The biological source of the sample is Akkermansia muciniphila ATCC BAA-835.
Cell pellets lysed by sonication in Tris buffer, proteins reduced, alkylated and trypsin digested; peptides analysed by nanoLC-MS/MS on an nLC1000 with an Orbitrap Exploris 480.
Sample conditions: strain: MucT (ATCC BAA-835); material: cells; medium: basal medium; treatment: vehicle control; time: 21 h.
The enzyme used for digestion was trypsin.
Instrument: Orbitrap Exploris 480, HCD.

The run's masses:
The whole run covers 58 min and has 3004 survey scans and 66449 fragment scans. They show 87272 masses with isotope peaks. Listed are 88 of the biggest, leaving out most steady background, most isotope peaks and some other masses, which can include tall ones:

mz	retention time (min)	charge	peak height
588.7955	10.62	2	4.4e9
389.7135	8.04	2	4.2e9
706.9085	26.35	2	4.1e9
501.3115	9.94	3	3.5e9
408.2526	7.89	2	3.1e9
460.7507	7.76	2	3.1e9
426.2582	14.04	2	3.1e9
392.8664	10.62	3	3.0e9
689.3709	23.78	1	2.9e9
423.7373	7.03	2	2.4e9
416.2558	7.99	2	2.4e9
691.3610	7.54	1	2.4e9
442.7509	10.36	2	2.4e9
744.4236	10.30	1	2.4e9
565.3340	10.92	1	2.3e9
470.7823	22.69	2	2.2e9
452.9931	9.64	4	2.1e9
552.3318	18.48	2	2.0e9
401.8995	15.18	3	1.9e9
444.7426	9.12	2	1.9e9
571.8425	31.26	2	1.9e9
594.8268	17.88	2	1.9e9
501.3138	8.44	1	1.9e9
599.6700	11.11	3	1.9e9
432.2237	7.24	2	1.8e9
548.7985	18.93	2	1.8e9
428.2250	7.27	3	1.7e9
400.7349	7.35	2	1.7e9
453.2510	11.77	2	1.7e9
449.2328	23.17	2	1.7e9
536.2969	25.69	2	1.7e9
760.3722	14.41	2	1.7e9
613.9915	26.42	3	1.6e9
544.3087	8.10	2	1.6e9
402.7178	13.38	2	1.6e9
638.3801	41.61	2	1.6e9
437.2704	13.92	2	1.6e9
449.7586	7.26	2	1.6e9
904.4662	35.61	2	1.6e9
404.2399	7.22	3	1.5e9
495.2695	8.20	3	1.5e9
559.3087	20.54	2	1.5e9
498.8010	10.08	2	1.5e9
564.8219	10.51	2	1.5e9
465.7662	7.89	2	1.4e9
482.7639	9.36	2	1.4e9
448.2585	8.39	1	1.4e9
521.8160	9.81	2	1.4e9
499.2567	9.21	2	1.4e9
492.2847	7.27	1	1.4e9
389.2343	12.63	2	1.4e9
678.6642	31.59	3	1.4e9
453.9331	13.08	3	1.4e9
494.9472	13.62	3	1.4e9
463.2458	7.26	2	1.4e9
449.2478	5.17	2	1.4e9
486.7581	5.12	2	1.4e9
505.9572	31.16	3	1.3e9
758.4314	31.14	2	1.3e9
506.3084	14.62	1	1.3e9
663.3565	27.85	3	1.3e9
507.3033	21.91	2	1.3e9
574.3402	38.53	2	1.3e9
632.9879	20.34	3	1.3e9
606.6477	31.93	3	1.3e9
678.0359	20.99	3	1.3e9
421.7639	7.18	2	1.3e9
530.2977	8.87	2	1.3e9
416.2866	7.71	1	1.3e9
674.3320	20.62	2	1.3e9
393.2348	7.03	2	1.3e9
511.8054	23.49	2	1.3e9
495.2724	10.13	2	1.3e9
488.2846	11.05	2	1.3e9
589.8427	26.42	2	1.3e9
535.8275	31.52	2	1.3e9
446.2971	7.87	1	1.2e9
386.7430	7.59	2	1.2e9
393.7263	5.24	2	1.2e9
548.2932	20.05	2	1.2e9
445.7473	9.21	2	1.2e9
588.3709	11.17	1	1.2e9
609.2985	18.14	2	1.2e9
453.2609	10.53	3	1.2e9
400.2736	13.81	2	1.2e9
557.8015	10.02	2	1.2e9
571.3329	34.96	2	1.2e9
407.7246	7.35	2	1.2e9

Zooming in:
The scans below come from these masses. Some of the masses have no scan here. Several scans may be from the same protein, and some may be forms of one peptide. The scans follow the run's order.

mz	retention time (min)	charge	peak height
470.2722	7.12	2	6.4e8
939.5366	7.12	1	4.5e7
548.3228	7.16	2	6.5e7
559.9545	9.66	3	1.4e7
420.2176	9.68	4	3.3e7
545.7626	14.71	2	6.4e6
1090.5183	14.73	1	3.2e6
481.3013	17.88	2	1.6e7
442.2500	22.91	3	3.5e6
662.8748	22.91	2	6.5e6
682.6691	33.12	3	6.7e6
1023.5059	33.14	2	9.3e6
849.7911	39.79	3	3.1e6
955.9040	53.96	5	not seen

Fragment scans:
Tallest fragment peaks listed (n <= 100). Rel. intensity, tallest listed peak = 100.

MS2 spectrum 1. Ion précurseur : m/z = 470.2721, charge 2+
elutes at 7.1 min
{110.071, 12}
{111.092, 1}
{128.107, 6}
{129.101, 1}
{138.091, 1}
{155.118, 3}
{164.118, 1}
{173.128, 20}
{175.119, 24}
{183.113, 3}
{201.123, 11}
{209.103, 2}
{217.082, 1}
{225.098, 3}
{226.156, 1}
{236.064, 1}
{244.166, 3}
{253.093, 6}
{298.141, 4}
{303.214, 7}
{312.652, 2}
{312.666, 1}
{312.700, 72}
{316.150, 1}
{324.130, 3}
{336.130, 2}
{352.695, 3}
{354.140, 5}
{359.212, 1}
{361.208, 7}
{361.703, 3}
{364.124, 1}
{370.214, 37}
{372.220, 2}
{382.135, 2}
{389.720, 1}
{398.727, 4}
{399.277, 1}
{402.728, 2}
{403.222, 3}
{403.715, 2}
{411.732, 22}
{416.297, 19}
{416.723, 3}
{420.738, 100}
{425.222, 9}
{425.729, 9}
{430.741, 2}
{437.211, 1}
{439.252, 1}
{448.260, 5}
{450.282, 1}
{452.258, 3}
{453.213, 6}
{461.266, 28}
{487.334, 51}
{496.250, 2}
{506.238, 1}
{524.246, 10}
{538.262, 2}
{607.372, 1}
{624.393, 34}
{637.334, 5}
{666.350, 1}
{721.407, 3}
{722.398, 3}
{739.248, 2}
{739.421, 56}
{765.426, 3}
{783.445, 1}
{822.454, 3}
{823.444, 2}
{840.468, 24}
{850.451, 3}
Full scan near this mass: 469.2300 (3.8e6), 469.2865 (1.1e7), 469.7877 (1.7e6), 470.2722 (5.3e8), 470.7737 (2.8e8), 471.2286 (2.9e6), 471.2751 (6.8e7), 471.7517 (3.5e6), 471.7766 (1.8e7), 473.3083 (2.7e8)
Best match: VTDHALKR
ID confidence: almost certain, 99%
Source protein: Aminoglycoside phosphotransferase domain-containing protein (Amuc_0030, B2UL88)
Assignments: 110.071 (H immonium); 173.128 (a2); 175.119 (y1); 183.113 (b2-H2O); 201.123 (b2); 209.103 (int. HA); 217.082 (int. TD); 225.098 (int. DH-CO); 253.093 (int. DH); 298.141 (b3-H2O); 303.214 (y2); 312.700 (y5++); 316.150 (b3); 324.130 (int. DHA); 336.130 (int. TDH-H2O); 354.140 (int. TDH); 361.208 (y6-H2O++); 361.703 (y6-NH3++); 370.214 (y6++); 411.732 (y7-H2O++); 416.297 (y3); 420.738 (y7++); 437.211 (int. DHAL); 450.282 (int. HALK); 453.213 (b4); 461.266 (prec-H2O++); 487.334 (y4); 496.250 (a5); 506.238 (b5-H2O); 524.246 (b5); 607.372 (y5-NH3); 624.393 (y5); 637.334 (b6); 721.407 (y6-H2O); 722.398 (y6-NH3); 739.421 (y6); 765.426 (b7); 822.454 (y7-H2O); 823.444 (y7-NH3); 840.468 (y7)

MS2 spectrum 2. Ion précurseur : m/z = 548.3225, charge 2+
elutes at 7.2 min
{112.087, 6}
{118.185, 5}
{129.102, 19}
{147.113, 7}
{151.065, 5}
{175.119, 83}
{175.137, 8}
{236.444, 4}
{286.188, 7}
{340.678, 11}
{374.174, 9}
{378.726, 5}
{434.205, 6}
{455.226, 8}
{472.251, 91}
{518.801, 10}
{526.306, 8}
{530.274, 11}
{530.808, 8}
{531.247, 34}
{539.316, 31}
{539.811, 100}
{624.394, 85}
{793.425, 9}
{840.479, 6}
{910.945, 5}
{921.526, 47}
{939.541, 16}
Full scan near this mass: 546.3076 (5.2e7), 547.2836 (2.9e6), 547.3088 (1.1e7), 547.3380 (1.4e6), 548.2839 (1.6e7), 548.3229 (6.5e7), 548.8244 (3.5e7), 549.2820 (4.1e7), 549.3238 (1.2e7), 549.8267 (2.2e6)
Relative to scan 1, the neutral mass is about 156.10 Da heavier. Shared peaks include scan 1's y1 and y5. Shifted by that mass: that scan's b3 to 472.251 (b4 here), b6 to 793.425 (b7 here), b7 to 921.526 (b8 here).
Best match: RVTDHALKR
ID confidence: almost certain, 99%
Source protein: Aminoglycoside phosphotransferase domain-containing protein (Amuc_0030, B2UL88)
Assignments: 112.087 (R-NH3 immonium); 175.119 (y1); 286.188 (y2-NH3); 340.678 (b6++); 455.226 (b4-NH3); 472.251 (b4); 539.316 (prec-H2O++); 539.811 (prec-NH3++); 624.394 (y5); 793.425 (b7); 921.526 (b8); 939.541 (y8)

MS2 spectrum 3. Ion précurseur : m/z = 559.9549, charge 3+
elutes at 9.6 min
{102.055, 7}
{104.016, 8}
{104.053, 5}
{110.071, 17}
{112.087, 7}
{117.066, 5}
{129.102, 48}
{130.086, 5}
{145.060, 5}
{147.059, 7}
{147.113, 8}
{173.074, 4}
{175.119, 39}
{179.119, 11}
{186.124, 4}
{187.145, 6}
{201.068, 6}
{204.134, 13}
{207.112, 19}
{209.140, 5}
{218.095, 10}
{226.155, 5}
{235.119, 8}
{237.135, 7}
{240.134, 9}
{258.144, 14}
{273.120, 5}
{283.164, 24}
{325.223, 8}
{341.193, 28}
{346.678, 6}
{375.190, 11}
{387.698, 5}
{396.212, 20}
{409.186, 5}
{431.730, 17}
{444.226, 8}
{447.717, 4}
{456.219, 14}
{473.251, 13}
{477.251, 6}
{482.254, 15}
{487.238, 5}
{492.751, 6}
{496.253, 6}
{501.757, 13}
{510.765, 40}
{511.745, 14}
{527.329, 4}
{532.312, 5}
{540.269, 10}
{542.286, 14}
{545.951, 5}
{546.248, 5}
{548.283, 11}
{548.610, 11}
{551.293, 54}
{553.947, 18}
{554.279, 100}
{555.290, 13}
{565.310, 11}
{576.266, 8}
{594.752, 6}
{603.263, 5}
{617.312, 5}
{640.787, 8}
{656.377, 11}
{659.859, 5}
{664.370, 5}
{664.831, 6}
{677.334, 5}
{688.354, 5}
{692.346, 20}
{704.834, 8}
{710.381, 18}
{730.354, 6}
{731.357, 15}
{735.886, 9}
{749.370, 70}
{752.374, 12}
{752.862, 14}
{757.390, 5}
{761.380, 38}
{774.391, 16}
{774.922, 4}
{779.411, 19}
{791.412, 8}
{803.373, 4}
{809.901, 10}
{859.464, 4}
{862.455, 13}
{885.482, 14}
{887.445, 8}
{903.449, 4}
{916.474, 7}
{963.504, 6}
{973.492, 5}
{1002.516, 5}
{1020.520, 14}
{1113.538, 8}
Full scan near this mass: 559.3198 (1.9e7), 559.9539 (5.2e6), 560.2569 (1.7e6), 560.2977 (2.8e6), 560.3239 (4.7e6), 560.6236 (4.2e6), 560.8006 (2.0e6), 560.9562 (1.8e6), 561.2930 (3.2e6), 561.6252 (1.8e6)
Best match: RLKEEQCPEAYRR
ID confidence: almost certain, 99%
Source protein: Aminoglycoside phosphotransferase domain-containing protein (Amuc_0030, B2UL88)
Assignments: 102.055 (E immonium); 112.087 (R-NH3 immonium); 175.119 (y1); 283.164 (y4++); 387.698 (y6-NH3++); 396.212 (y6++); 444.226 (b7++); 447.717 (y7++); 477.251 (y3-NH3); 492.751 (b8++); 511.745 (y8++); 527.329 (b4); 553.947 (prec-H2O+++); 554.279 (prec-NH3+++); 576.266 (y9++); 640.787 (y10++); 656.377 (b5); 677.334 (y5-NH3); 704.834 (y11++); 752.374 (b12++); 752.862 (y12-NH3++); 761.380 (y12++); 774.391 (y6-NH3); 791.412 (y6); 887.445 (b7); 1113.538 (b9)

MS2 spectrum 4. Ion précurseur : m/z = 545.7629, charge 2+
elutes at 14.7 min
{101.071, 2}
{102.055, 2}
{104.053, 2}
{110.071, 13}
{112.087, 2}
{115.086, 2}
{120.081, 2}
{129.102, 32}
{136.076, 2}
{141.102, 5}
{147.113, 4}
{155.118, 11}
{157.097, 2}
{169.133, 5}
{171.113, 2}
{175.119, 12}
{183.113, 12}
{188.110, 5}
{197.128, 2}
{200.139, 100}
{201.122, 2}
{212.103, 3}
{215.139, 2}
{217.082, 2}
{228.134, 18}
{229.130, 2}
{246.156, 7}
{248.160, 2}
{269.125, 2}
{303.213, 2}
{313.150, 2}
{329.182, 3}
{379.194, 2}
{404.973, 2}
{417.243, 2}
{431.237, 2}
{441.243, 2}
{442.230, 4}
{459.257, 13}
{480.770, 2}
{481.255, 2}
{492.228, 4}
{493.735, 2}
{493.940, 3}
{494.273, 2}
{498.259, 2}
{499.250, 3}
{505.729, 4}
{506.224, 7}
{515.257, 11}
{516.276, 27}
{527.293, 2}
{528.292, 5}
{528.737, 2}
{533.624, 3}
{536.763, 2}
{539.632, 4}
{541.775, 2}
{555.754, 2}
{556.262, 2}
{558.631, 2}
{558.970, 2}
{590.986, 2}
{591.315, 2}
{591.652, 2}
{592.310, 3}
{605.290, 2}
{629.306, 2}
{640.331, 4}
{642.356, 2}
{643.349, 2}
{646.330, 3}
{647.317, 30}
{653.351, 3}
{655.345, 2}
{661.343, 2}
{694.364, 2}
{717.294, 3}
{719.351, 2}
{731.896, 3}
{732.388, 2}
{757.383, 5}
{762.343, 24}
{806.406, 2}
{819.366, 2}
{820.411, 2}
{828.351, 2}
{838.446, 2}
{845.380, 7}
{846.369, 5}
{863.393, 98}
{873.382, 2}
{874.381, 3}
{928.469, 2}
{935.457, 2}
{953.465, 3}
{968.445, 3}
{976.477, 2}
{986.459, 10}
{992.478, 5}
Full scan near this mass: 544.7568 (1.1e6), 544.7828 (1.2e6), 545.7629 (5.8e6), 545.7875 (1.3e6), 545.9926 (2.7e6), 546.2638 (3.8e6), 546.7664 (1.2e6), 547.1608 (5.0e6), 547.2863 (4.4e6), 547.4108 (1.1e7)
Best match: NITDMGPNTK
ID confidence: almost certain, 99%
Source protein: TrkA-C domain protein (Amuc_1490, B2UL39)
Assignments: 104.053 (M immonium); 129.102 (y1-H2O); 147.113 (y1); 197.128 (int. IT-H2O); 200.139 (a2); 212.103 (int. PN); 215.139 (int. IT); 217.082 (int. TD); 228.134 (b2); 248.160 (y2); 269.125 (int. GPN); 313.150 (int. PNT); 329.182 (b3); 441.243 (y4-H2O); 442.230 (y4-NH3); 459.257 (y4); 499.250 (y5-NH3); 516.276 (y5); 536.763 (prec-H2O++); 629.306 (y6-H2O); 647.317 (y6); 762.343 (y7); 845.380 (y8-H2O); 846.369 (y8-NH3); 863.393 (y8); 976.477 (y9)

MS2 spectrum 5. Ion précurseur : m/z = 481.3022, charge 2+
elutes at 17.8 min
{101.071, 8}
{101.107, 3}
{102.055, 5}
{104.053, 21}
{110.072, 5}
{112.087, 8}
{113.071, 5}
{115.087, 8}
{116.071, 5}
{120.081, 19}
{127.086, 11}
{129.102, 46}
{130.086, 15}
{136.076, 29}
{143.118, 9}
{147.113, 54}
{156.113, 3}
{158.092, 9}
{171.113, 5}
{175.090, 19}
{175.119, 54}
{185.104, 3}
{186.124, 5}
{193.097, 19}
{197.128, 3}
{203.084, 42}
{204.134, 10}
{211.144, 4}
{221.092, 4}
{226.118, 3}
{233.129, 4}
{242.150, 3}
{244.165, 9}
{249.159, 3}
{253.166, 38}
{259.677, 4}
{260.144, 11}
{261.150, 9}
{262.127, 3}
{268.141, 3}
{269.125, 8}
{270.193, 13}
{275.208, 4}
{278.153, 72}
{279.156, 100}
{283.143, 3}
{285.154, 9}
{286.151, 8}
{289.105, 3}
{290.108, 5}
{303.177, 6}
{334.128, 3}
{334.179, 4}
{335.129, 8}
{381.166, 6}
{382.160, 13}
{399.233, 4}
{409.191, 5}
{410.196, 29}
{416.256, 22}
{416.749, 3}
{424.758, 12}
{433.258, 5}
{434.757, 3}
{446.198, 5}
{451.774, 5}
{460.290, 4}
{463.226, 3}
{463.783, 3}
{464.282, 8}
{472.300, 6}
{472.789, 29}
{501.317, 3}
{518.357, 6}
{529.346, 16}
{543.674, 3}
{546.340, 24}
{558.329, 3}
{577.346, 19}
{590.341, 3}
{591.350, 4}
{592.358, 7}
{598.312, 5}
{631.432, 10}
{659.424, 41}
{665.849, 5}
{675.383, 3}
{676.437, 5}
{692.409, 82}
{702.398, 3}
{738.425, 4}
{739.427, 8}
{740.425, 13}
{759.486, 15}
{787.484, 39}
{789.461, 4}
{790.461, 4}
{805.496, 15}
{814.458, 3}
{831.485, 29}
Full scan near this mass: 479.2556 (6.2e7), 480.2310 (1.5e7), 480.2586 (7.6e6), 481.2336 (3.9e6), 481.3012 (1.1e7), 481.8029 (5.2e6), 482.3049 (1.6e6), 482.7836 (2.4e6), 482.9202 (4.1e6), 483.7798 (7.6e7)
Best match: IRYILQR
ID confidence: about even, 50%
Competing matches: LRYILQR - about even, 50%
The sequence fits with Ile and with Leu.
Source protein: Aminoglycoside phosphotransferase domain-containing protein (Amuc_0030, B2UL88)
Assignments (first sequence): 101.071 (Q immonium); 112.087 (R-NH3 immonium); 136.076 (Y immonium); 158.092 (y1-NH3); 175.119 (y1); 253.166 (b2-NH3); 270.193 (b2); 286.151 (y2-NH3); 303.177 (y2); 399.233 (y3-NH3); 424.758 (y6++); 433.258 (b3); 472.300 (prec-H2O++); 472.789 (prec-NH3++); 529.346 (y4); 546.340 (b4); 631.432 (a5); 659.424 (b5); 675.383 (y5-NH3); 692.409 (y5); 759.486 (a6); 787.484 (b6); 831.485 (y6-NH3)

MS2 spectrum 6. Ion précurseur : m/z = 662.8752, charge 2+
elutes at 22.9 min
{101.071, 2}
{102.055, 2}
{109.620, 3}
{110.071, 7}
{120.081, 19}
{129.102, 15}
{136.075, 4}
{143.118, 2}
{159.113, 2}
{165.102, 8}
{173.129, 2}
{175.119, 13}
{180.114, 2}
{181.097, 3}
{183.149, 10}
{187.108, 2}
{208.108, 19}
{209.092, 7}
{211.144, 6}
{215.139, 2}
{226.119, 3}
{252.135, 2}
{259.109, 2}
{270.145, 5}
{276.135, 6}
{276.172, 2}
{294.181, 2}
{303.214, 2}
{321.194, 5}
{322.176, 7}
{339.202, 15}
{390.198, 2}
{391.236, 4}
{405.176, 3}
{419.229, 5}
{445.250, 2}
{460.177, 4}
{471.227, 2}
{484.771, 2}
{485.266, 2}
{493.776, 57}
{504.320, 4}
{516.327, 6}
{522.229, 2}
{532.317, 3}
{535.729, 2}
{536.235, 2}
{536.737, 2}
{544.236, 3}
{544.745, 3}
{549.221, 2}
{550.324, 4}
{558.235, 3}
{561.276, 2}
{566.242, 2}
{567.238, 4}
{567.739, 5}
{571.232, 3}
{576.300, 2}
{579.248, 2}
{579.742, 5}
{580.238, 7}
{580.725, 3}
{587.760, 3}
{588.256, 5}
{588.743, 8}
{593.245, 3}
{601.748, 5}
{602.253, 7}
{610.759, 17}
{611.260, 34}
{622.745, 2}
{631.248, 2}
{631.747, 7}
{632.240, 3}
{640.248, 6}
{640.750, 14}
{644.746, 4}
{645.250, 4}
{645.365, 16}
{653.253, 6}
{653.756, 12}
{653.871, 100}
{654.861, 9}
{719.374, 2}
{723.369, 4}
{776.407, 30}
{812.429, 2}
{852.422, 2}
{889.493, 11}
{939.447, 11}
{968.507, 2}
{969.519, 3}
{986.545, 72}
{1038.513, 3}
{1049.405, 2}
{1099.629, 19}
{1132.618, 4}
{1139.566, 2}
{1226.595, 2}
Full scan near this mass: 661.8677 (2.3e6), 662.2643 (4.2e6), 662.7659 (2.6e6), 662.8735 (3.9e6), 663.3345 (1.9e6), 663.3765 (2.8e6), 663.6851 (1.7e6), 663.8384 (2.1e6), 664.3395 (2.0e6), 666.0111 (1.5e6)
Best match: QPIPLMENVKR
ID confidence: almost certain, 99%
Source protein: Aminoglycoside phosphotransferase domain-containing protein (Amuc_0030, B2UL88)
Assignments: 101.071 (a1); 102.055 (E immonium); 175.119 (y1); 183.149 (int. PI-CO); 208.108 (b2-H2O); 209.092 (b2-NH3); 211.144 (int. PI); 226.119 (b2); 303.214 (y2); 321.194 (b3-H2O); 322.176 (b3-NH3); 339.202 (b3); 419.229 (b4-NH3); 445.250 (y7++); 471.227 (int. PLME); 484.771 (y8-H2O++); 485.266 (y8-NH3++); 493.776 (y8++); 516.327 (y4); 532.317 (b5-NH3); 550.324 (y9++); 645.365 (y5); 653.871 (prec-H2O++); 776.407 (y6); 889.493 (y7); 969.519 (y8-NH3); 986.545 (y8); 1099.629 (y9); 1132.618 (b10-H2O)
Apparently also in the isolation window: VSTVSEFSVADGK (2+, m/z 663.33): 187.108 (b2); 390.198 (y4); 576.300 (y6); 723.369 (y7); 939.447 (y9); 1038.513 (y10); 1139.566 (y11); 1226.595 (y12)

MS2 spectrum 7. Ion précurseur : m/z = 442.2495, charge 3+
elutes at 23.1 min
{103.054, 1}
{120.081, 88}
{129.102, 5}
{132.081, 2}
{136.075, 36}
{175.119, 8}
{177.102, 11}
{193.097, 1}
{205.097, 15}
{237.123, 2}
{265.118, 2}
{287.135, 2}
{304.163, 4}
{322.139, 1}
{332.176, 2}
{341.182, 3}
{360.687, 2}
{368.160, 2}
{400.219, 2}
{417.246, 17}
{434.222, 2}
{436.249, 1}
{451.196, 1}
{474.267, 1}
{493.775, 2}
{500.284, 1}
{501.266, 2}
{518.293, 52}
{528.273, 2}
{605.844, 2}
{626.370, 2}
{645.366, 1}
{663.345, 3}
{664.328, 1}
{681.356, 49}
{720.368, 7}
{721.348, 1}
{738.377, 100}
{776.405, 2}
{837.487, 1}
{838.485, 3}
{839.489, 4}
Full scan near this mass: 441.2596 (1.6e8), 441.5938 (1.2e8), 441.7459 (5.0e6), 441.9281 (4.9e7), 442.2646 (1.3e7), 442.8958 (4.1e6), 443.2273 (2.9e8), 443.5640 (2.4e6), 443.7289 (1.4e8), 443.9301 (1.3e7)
Same neutral mass as scan 6, at another charge and at about the same time. Shared peaks include scan 6's y1, y5, y6 and y8++.
Best match: QPIPLMENVKR
ID confidence: highly likely, 90%
Source protein: Aminoglycoside phosphotransferase domain-containing protein (Amuc_0030, B2UL88)
Assignments: 175.119 (y1); 493.775 (y8++); 645.366 (y5); 663.345 (b6-NH3); 776.405 (y6)
Apparently also in the isolation window: FGYTLER (2+, m/z 443.23): 205.097 (b2); 304.163 (y2); 368.160 (b3); 417.246 (y3); 518.293 (y4); 681.356 (y5); 738.377 (y6)

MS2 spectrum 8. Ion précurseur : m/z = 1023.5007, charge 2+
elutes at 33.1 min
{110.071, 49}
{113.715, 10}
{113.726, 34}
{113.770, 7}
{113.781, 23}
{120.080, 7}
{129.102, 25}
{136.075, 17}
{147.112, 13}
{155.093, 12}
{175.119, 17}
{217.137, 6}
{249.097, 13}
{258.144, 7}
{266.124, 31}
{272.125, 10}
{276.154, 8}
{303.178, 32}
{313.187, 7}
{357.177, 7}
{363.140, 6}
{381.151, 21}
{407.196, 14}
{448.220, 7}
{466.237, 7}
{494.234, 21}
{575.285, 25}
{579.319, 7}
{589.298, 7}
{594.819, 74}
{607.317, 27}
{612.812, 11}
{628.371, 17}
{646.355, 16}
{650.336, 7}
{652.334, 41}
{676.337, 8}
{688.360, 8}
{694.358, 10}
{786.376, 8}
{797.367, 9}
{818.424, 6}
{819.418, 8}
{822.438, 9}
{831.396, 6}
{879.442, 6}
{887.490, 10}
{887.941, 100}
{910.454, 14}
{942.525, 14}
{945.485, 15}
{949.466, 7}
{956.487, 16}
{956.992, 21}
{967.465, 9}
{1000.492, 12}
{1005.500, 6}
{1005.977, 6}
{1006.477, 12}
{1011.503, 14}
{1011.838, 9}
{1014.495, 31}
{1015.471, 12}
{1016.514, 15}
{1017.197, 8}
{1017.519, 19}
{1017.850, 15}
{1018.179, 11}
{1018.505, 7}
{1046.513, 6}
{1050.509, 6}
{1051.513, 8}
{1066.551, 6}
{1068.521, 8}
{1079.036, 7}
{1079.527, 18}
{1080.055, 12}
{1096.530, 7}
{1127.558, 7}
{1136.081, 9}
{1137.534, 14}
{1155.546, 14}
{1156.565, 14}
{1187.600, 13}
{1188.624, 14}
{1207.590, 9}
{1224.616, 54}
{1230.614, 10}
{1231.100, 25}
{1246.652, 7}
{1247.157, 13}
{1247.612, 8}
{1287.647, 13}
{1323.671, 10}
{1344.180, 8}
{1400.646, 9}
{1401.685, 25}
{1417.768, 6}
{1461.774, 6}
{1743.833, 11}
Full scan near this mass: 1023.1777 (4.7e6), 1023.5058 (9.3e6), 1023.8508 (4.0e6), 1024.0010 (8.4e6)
Best match: GVDLGWDDSRGLETLEQR
ID confidence: highly likely, 90%
Source protein: TrkA-C domain protein (Amuc_1490, B2UL39)
Assignments: 129.102 (a2); 175.119 (y1); 272.125 (b3); 303.178 (y2); 594.819 (y10++); 646.355 (y5); 652.334 (y11++); 831.396 (y14++); 887.941 (y15++); 1014.495 (prec-H2O++); 1188.624 (y10); 1400.646 (b13); 1743.833 (b16)

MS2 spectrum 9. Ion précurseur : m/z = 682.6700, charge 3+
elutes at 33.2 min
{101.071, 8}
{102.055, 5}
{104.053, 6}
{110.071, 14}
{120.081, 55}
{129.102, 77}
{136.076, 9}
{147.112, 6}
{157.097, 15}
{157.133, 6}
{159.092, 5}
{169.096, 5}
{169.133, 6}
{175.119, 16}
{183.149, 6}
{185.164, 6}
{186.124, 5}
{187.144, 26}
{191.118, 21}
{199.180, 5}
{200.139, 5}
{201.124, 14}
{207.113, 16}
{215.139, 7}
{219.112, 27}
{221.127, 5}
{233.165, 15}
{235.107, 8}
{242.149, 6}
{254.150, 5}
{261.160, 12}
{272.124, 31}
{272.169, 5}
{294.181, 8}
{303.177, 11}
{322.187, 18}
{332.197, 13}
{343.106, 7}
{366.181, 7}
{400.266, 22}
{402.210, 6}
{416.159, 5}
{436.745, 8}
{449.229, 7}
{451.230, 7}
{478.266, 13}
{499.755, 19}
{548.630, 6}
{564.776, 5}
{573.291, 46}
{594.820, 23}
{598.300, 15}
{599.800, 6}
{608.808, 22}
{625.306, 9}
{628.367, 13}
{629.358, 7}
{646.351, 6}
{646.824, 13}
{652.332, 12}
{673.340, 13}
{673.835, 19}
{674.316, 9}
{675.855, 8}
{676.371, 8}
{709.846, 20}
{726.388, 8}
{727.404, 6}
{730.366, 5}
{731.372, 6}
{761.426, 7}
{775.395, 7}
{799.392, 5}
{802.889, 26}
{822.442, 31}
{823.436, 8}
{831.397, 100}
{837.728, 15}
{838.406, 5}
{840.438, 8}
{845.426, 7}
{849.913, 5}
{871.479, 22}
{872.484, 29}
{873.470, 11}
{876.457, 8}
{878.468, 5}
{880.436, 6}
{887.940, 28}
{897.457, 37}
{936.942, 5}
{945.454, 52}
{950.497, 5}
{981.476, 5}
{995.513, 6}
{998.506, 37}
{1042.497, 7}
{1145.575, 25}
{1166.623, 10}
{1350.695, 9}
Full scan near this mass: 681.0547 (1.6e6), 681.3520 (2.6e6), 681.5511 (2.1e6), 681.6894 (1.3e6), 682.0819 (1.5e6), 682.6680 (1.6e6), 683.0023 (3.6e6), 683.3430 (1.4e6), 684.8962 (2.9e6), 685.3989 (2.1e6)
The same neutral mass as scan 8, in a different charge state and at about the same time. The peaks in common include scan 8's b3, y1, y2, y5, y10++, y11++, y14++ and y15++.
Best match: GVDLGWDDSRGLETLEQR
ID confidence: almost certain, 99%
Source protein: TrkA-C domain protein (Amuc_1490, B2UL39)
Assignments: 101.071 (Q immonium); 102.055 (E immonium); 129.102 (a2); 157.097 (b2); 159.092 (W immonium); 175.119 (y1); 272.124 (b3); 303.177 (y2); 594.820 (y10++); 646.351 (y5); 652.332 (y11++); 709.846 (y12++); 775.395 (y6); 802.889 (y13++); 831.397 (y14++); 887.940 (y15++); 936.942 (y16-NH3++); 945.454 (y16++)

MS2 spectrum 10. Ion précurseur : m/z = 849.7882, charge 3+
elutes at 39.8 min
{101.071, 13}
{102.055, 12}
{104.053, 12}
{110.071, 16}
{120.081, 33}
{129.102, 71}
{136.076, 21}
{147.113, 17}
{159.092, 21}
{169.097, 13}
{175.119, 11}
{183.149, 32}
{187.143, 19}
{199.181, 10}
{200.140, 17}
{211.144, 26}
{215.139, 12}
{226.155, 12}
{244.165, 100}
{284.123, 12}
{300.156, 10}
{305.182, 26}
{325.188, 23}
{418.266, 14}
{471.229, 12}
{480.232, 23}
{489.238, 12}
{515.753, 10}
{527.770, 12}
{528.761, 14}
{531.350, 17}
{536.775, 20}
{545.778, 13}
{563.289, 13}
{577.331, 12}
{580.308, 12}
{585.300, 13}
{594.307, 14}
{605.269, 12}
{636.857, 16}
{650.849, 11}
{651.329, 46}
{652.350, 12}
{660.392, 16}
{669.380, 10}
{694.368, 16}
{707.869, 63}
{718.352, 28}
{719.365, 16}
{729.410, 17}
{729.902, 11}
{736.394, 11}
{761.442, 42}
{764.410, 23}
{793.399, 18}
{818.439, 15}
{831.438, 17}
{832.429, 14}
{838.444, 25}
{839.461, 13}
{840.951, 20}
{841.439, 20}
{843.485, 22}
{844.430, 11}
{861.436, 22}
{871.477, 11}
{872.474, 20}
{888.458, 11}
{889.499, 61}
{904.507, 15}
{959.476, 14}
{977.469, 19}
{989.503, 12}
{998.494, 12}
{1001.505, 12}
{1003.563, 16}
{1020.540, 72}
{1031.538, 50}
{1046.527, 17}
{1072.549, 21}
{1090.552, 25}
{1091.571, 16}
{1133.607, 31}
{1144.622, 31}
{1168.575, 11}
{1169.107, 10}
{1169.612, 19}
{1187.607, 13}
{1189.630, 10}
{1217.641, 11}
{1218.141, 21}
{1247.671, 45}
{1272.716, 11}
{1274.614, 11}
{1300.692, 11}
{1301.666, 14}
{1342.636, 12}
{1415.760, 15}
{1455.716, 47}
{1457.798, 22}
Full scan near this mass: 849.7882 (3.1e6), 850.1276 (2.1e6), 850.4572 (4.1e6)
Best match: IPADSPHIGTTPINLMQTELLGTK
ID confidence: almost certain, 99%
Source protein: TrkA-C domain protein (Amuc_1490, B2UL39)
Assignments: 101.071 (Q immonium); 102.055 (E immonium); 104.053 (M immonium); 110.071 (H immonium); 129.102 (y1-H2O); 147.113 (y1); 169.097 (int. PA); 183.149 (a2); 211.144 (b2); 284.123 (int. PAD); 300.156 (int. TTP); 305.182 (y3); 325.188 (int. PIN); 418.266 (y4); 531.350 (y5); 536.775 (b11-H2O++); 545.778 (b11++); 585.300 (b12-H2O++); 594.307 (b12++); 605.269 (int. PADSPH); 650.849 (b13++); 660.392 (y6); 707.869 (b14++); 718.352 (b7); 729.410 (y13++); 761.442 (y7); 764.410 (b15++); 831.438 (b8); 872.474 (y8-NH3); 888.458 (b9); 889.499 (y8); 989.503 (b10); 1020.540 (y9); 1072.549 (b11-H2O); 1090.552 (b11); 1169.107 (y22++); 1169.612 (y22++ isotope); 1187.607 (b12); 1217.641 (y23++); 1218.141 (y23++ isotope); 1247.671 (y11); 1300.692 (b13); 1457.798 (y13)

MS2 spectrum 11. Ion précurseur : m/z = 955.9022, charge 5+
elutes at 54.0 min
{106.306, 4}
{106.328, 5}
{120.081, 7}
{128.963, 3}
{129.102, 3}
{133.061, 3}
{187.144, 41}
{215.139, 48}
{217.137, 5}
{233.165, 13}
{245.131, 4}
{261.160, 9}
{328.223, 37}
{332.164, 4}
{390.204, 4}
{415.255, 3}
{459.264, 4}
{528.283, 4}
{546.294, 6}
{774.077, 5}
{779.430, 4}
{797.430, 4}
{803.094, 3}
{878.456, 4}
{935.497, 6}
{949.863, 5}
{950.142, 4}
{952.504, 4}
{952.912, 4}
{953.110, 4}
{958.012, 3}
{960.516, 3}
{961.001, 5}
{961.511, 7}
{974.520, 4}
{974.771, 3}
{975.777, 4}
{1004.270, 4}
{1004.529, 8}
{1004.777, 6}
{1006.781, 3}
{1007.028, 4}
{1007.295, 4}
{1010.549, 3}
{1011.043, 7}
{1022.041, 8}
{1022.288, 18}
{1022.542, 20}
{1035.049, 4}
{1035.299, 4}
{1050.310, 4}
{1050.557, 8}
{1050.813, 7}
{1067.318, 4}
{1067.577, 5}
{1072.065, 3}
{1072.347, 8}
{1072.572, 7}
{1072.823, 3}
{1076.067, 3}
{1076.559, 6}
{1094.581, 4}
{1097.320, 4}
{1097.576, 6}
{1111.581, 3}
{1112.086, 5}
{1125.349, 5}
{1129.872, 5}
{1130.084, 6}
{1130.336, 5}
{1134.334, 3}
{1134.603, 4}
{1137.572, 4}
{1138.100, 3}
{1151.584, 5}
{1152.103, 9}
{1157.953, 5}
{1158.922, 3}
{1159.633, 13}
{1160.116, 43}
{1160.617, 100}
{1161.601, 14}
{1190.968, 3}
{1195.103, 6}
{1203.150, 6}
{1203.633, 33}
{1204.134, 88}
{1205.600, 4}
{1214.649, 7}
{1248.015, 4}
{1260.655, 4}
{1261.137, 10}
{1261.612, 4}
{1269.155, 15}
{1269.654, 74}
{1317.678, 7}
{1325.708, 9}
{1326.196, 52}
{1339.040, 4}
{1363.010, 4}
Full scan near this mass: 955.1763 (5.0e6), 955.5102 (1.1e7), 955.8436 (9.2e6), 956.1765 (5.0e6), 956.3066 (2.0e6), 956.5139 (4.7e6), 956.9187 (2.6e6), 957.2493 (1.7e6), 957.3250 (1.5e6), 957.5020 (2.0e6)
Best match: unidentified

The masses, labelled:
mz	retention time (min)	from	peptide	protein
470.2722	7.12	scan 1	VTDHALKR	Aminoglycoside phosphotransferase domain-containing protein (B2UL88)
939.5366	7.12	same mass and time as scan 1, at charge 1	VTDHALKR	Aminoglycoside phosphotransferase domain-containing protein (B2UL88)
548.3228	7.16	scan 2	RVTDHALKR	Aminoglycoside phosphotransferase domain-containing protein (B2UL88)
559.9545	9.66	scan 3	RLKEEQCPEAYRR	Aminoglycoside phosphotransferase domain-containing protein (B2UL88)
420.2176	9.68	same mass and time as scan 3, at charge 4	RLKEEQCPEAYRR	Aminoglycoside phosphotransferase domain-containing protein (B2UL88)
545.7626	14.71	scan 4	NITDMGPNTK	TrkA-C domain protein (B2UL39)
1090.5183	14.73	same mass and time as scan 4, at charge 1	NITDMGPNTK	TrkA-C domain protein (B2UL39)
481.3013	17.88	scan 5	IRYILQR (I or L uncertain)	Aminoglycoside phosphotransferase domain-containing protein (B2UL88)
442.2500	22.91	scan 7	QPIPLMENVKR	Aminoglycoside phosphotransferase domain-containing protein (B2UL88)
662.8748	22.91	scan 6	QPIPLMENVKR	Aminoglycoside phosphotransferase domain-containing protein (B2UL88)
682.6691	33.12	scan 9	GVDLGWDDSRGLETLEQR	TrkA-C domain protein (B2UL39)
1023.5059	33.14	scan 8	GVDLGWDDSRGLETLEQR	TrkA-C domain protein (B2UL39)
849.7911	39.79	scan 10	IPADSPHIGTTPINLMQTELLGTK	TrkA-C domain protein (B2UL39)
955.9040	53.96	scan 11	unknown	-

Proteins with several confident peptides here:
- Scans 1, 2, 3, 5, 6 and 7: 5 peptides of Aminoglycoside phosphotransferase domain-containing protein (Amuc_0030, B2UL88). These scans cover residues 43-49 and 57-87 of its 364 residues.
- Scans 4, 8, 9 and 10: 3 peptides of TrkA-C domain protein (Amuc_1490, B2UL39). These scans cover residues 243-266, 309-326 and 368-377 of its 624 residues.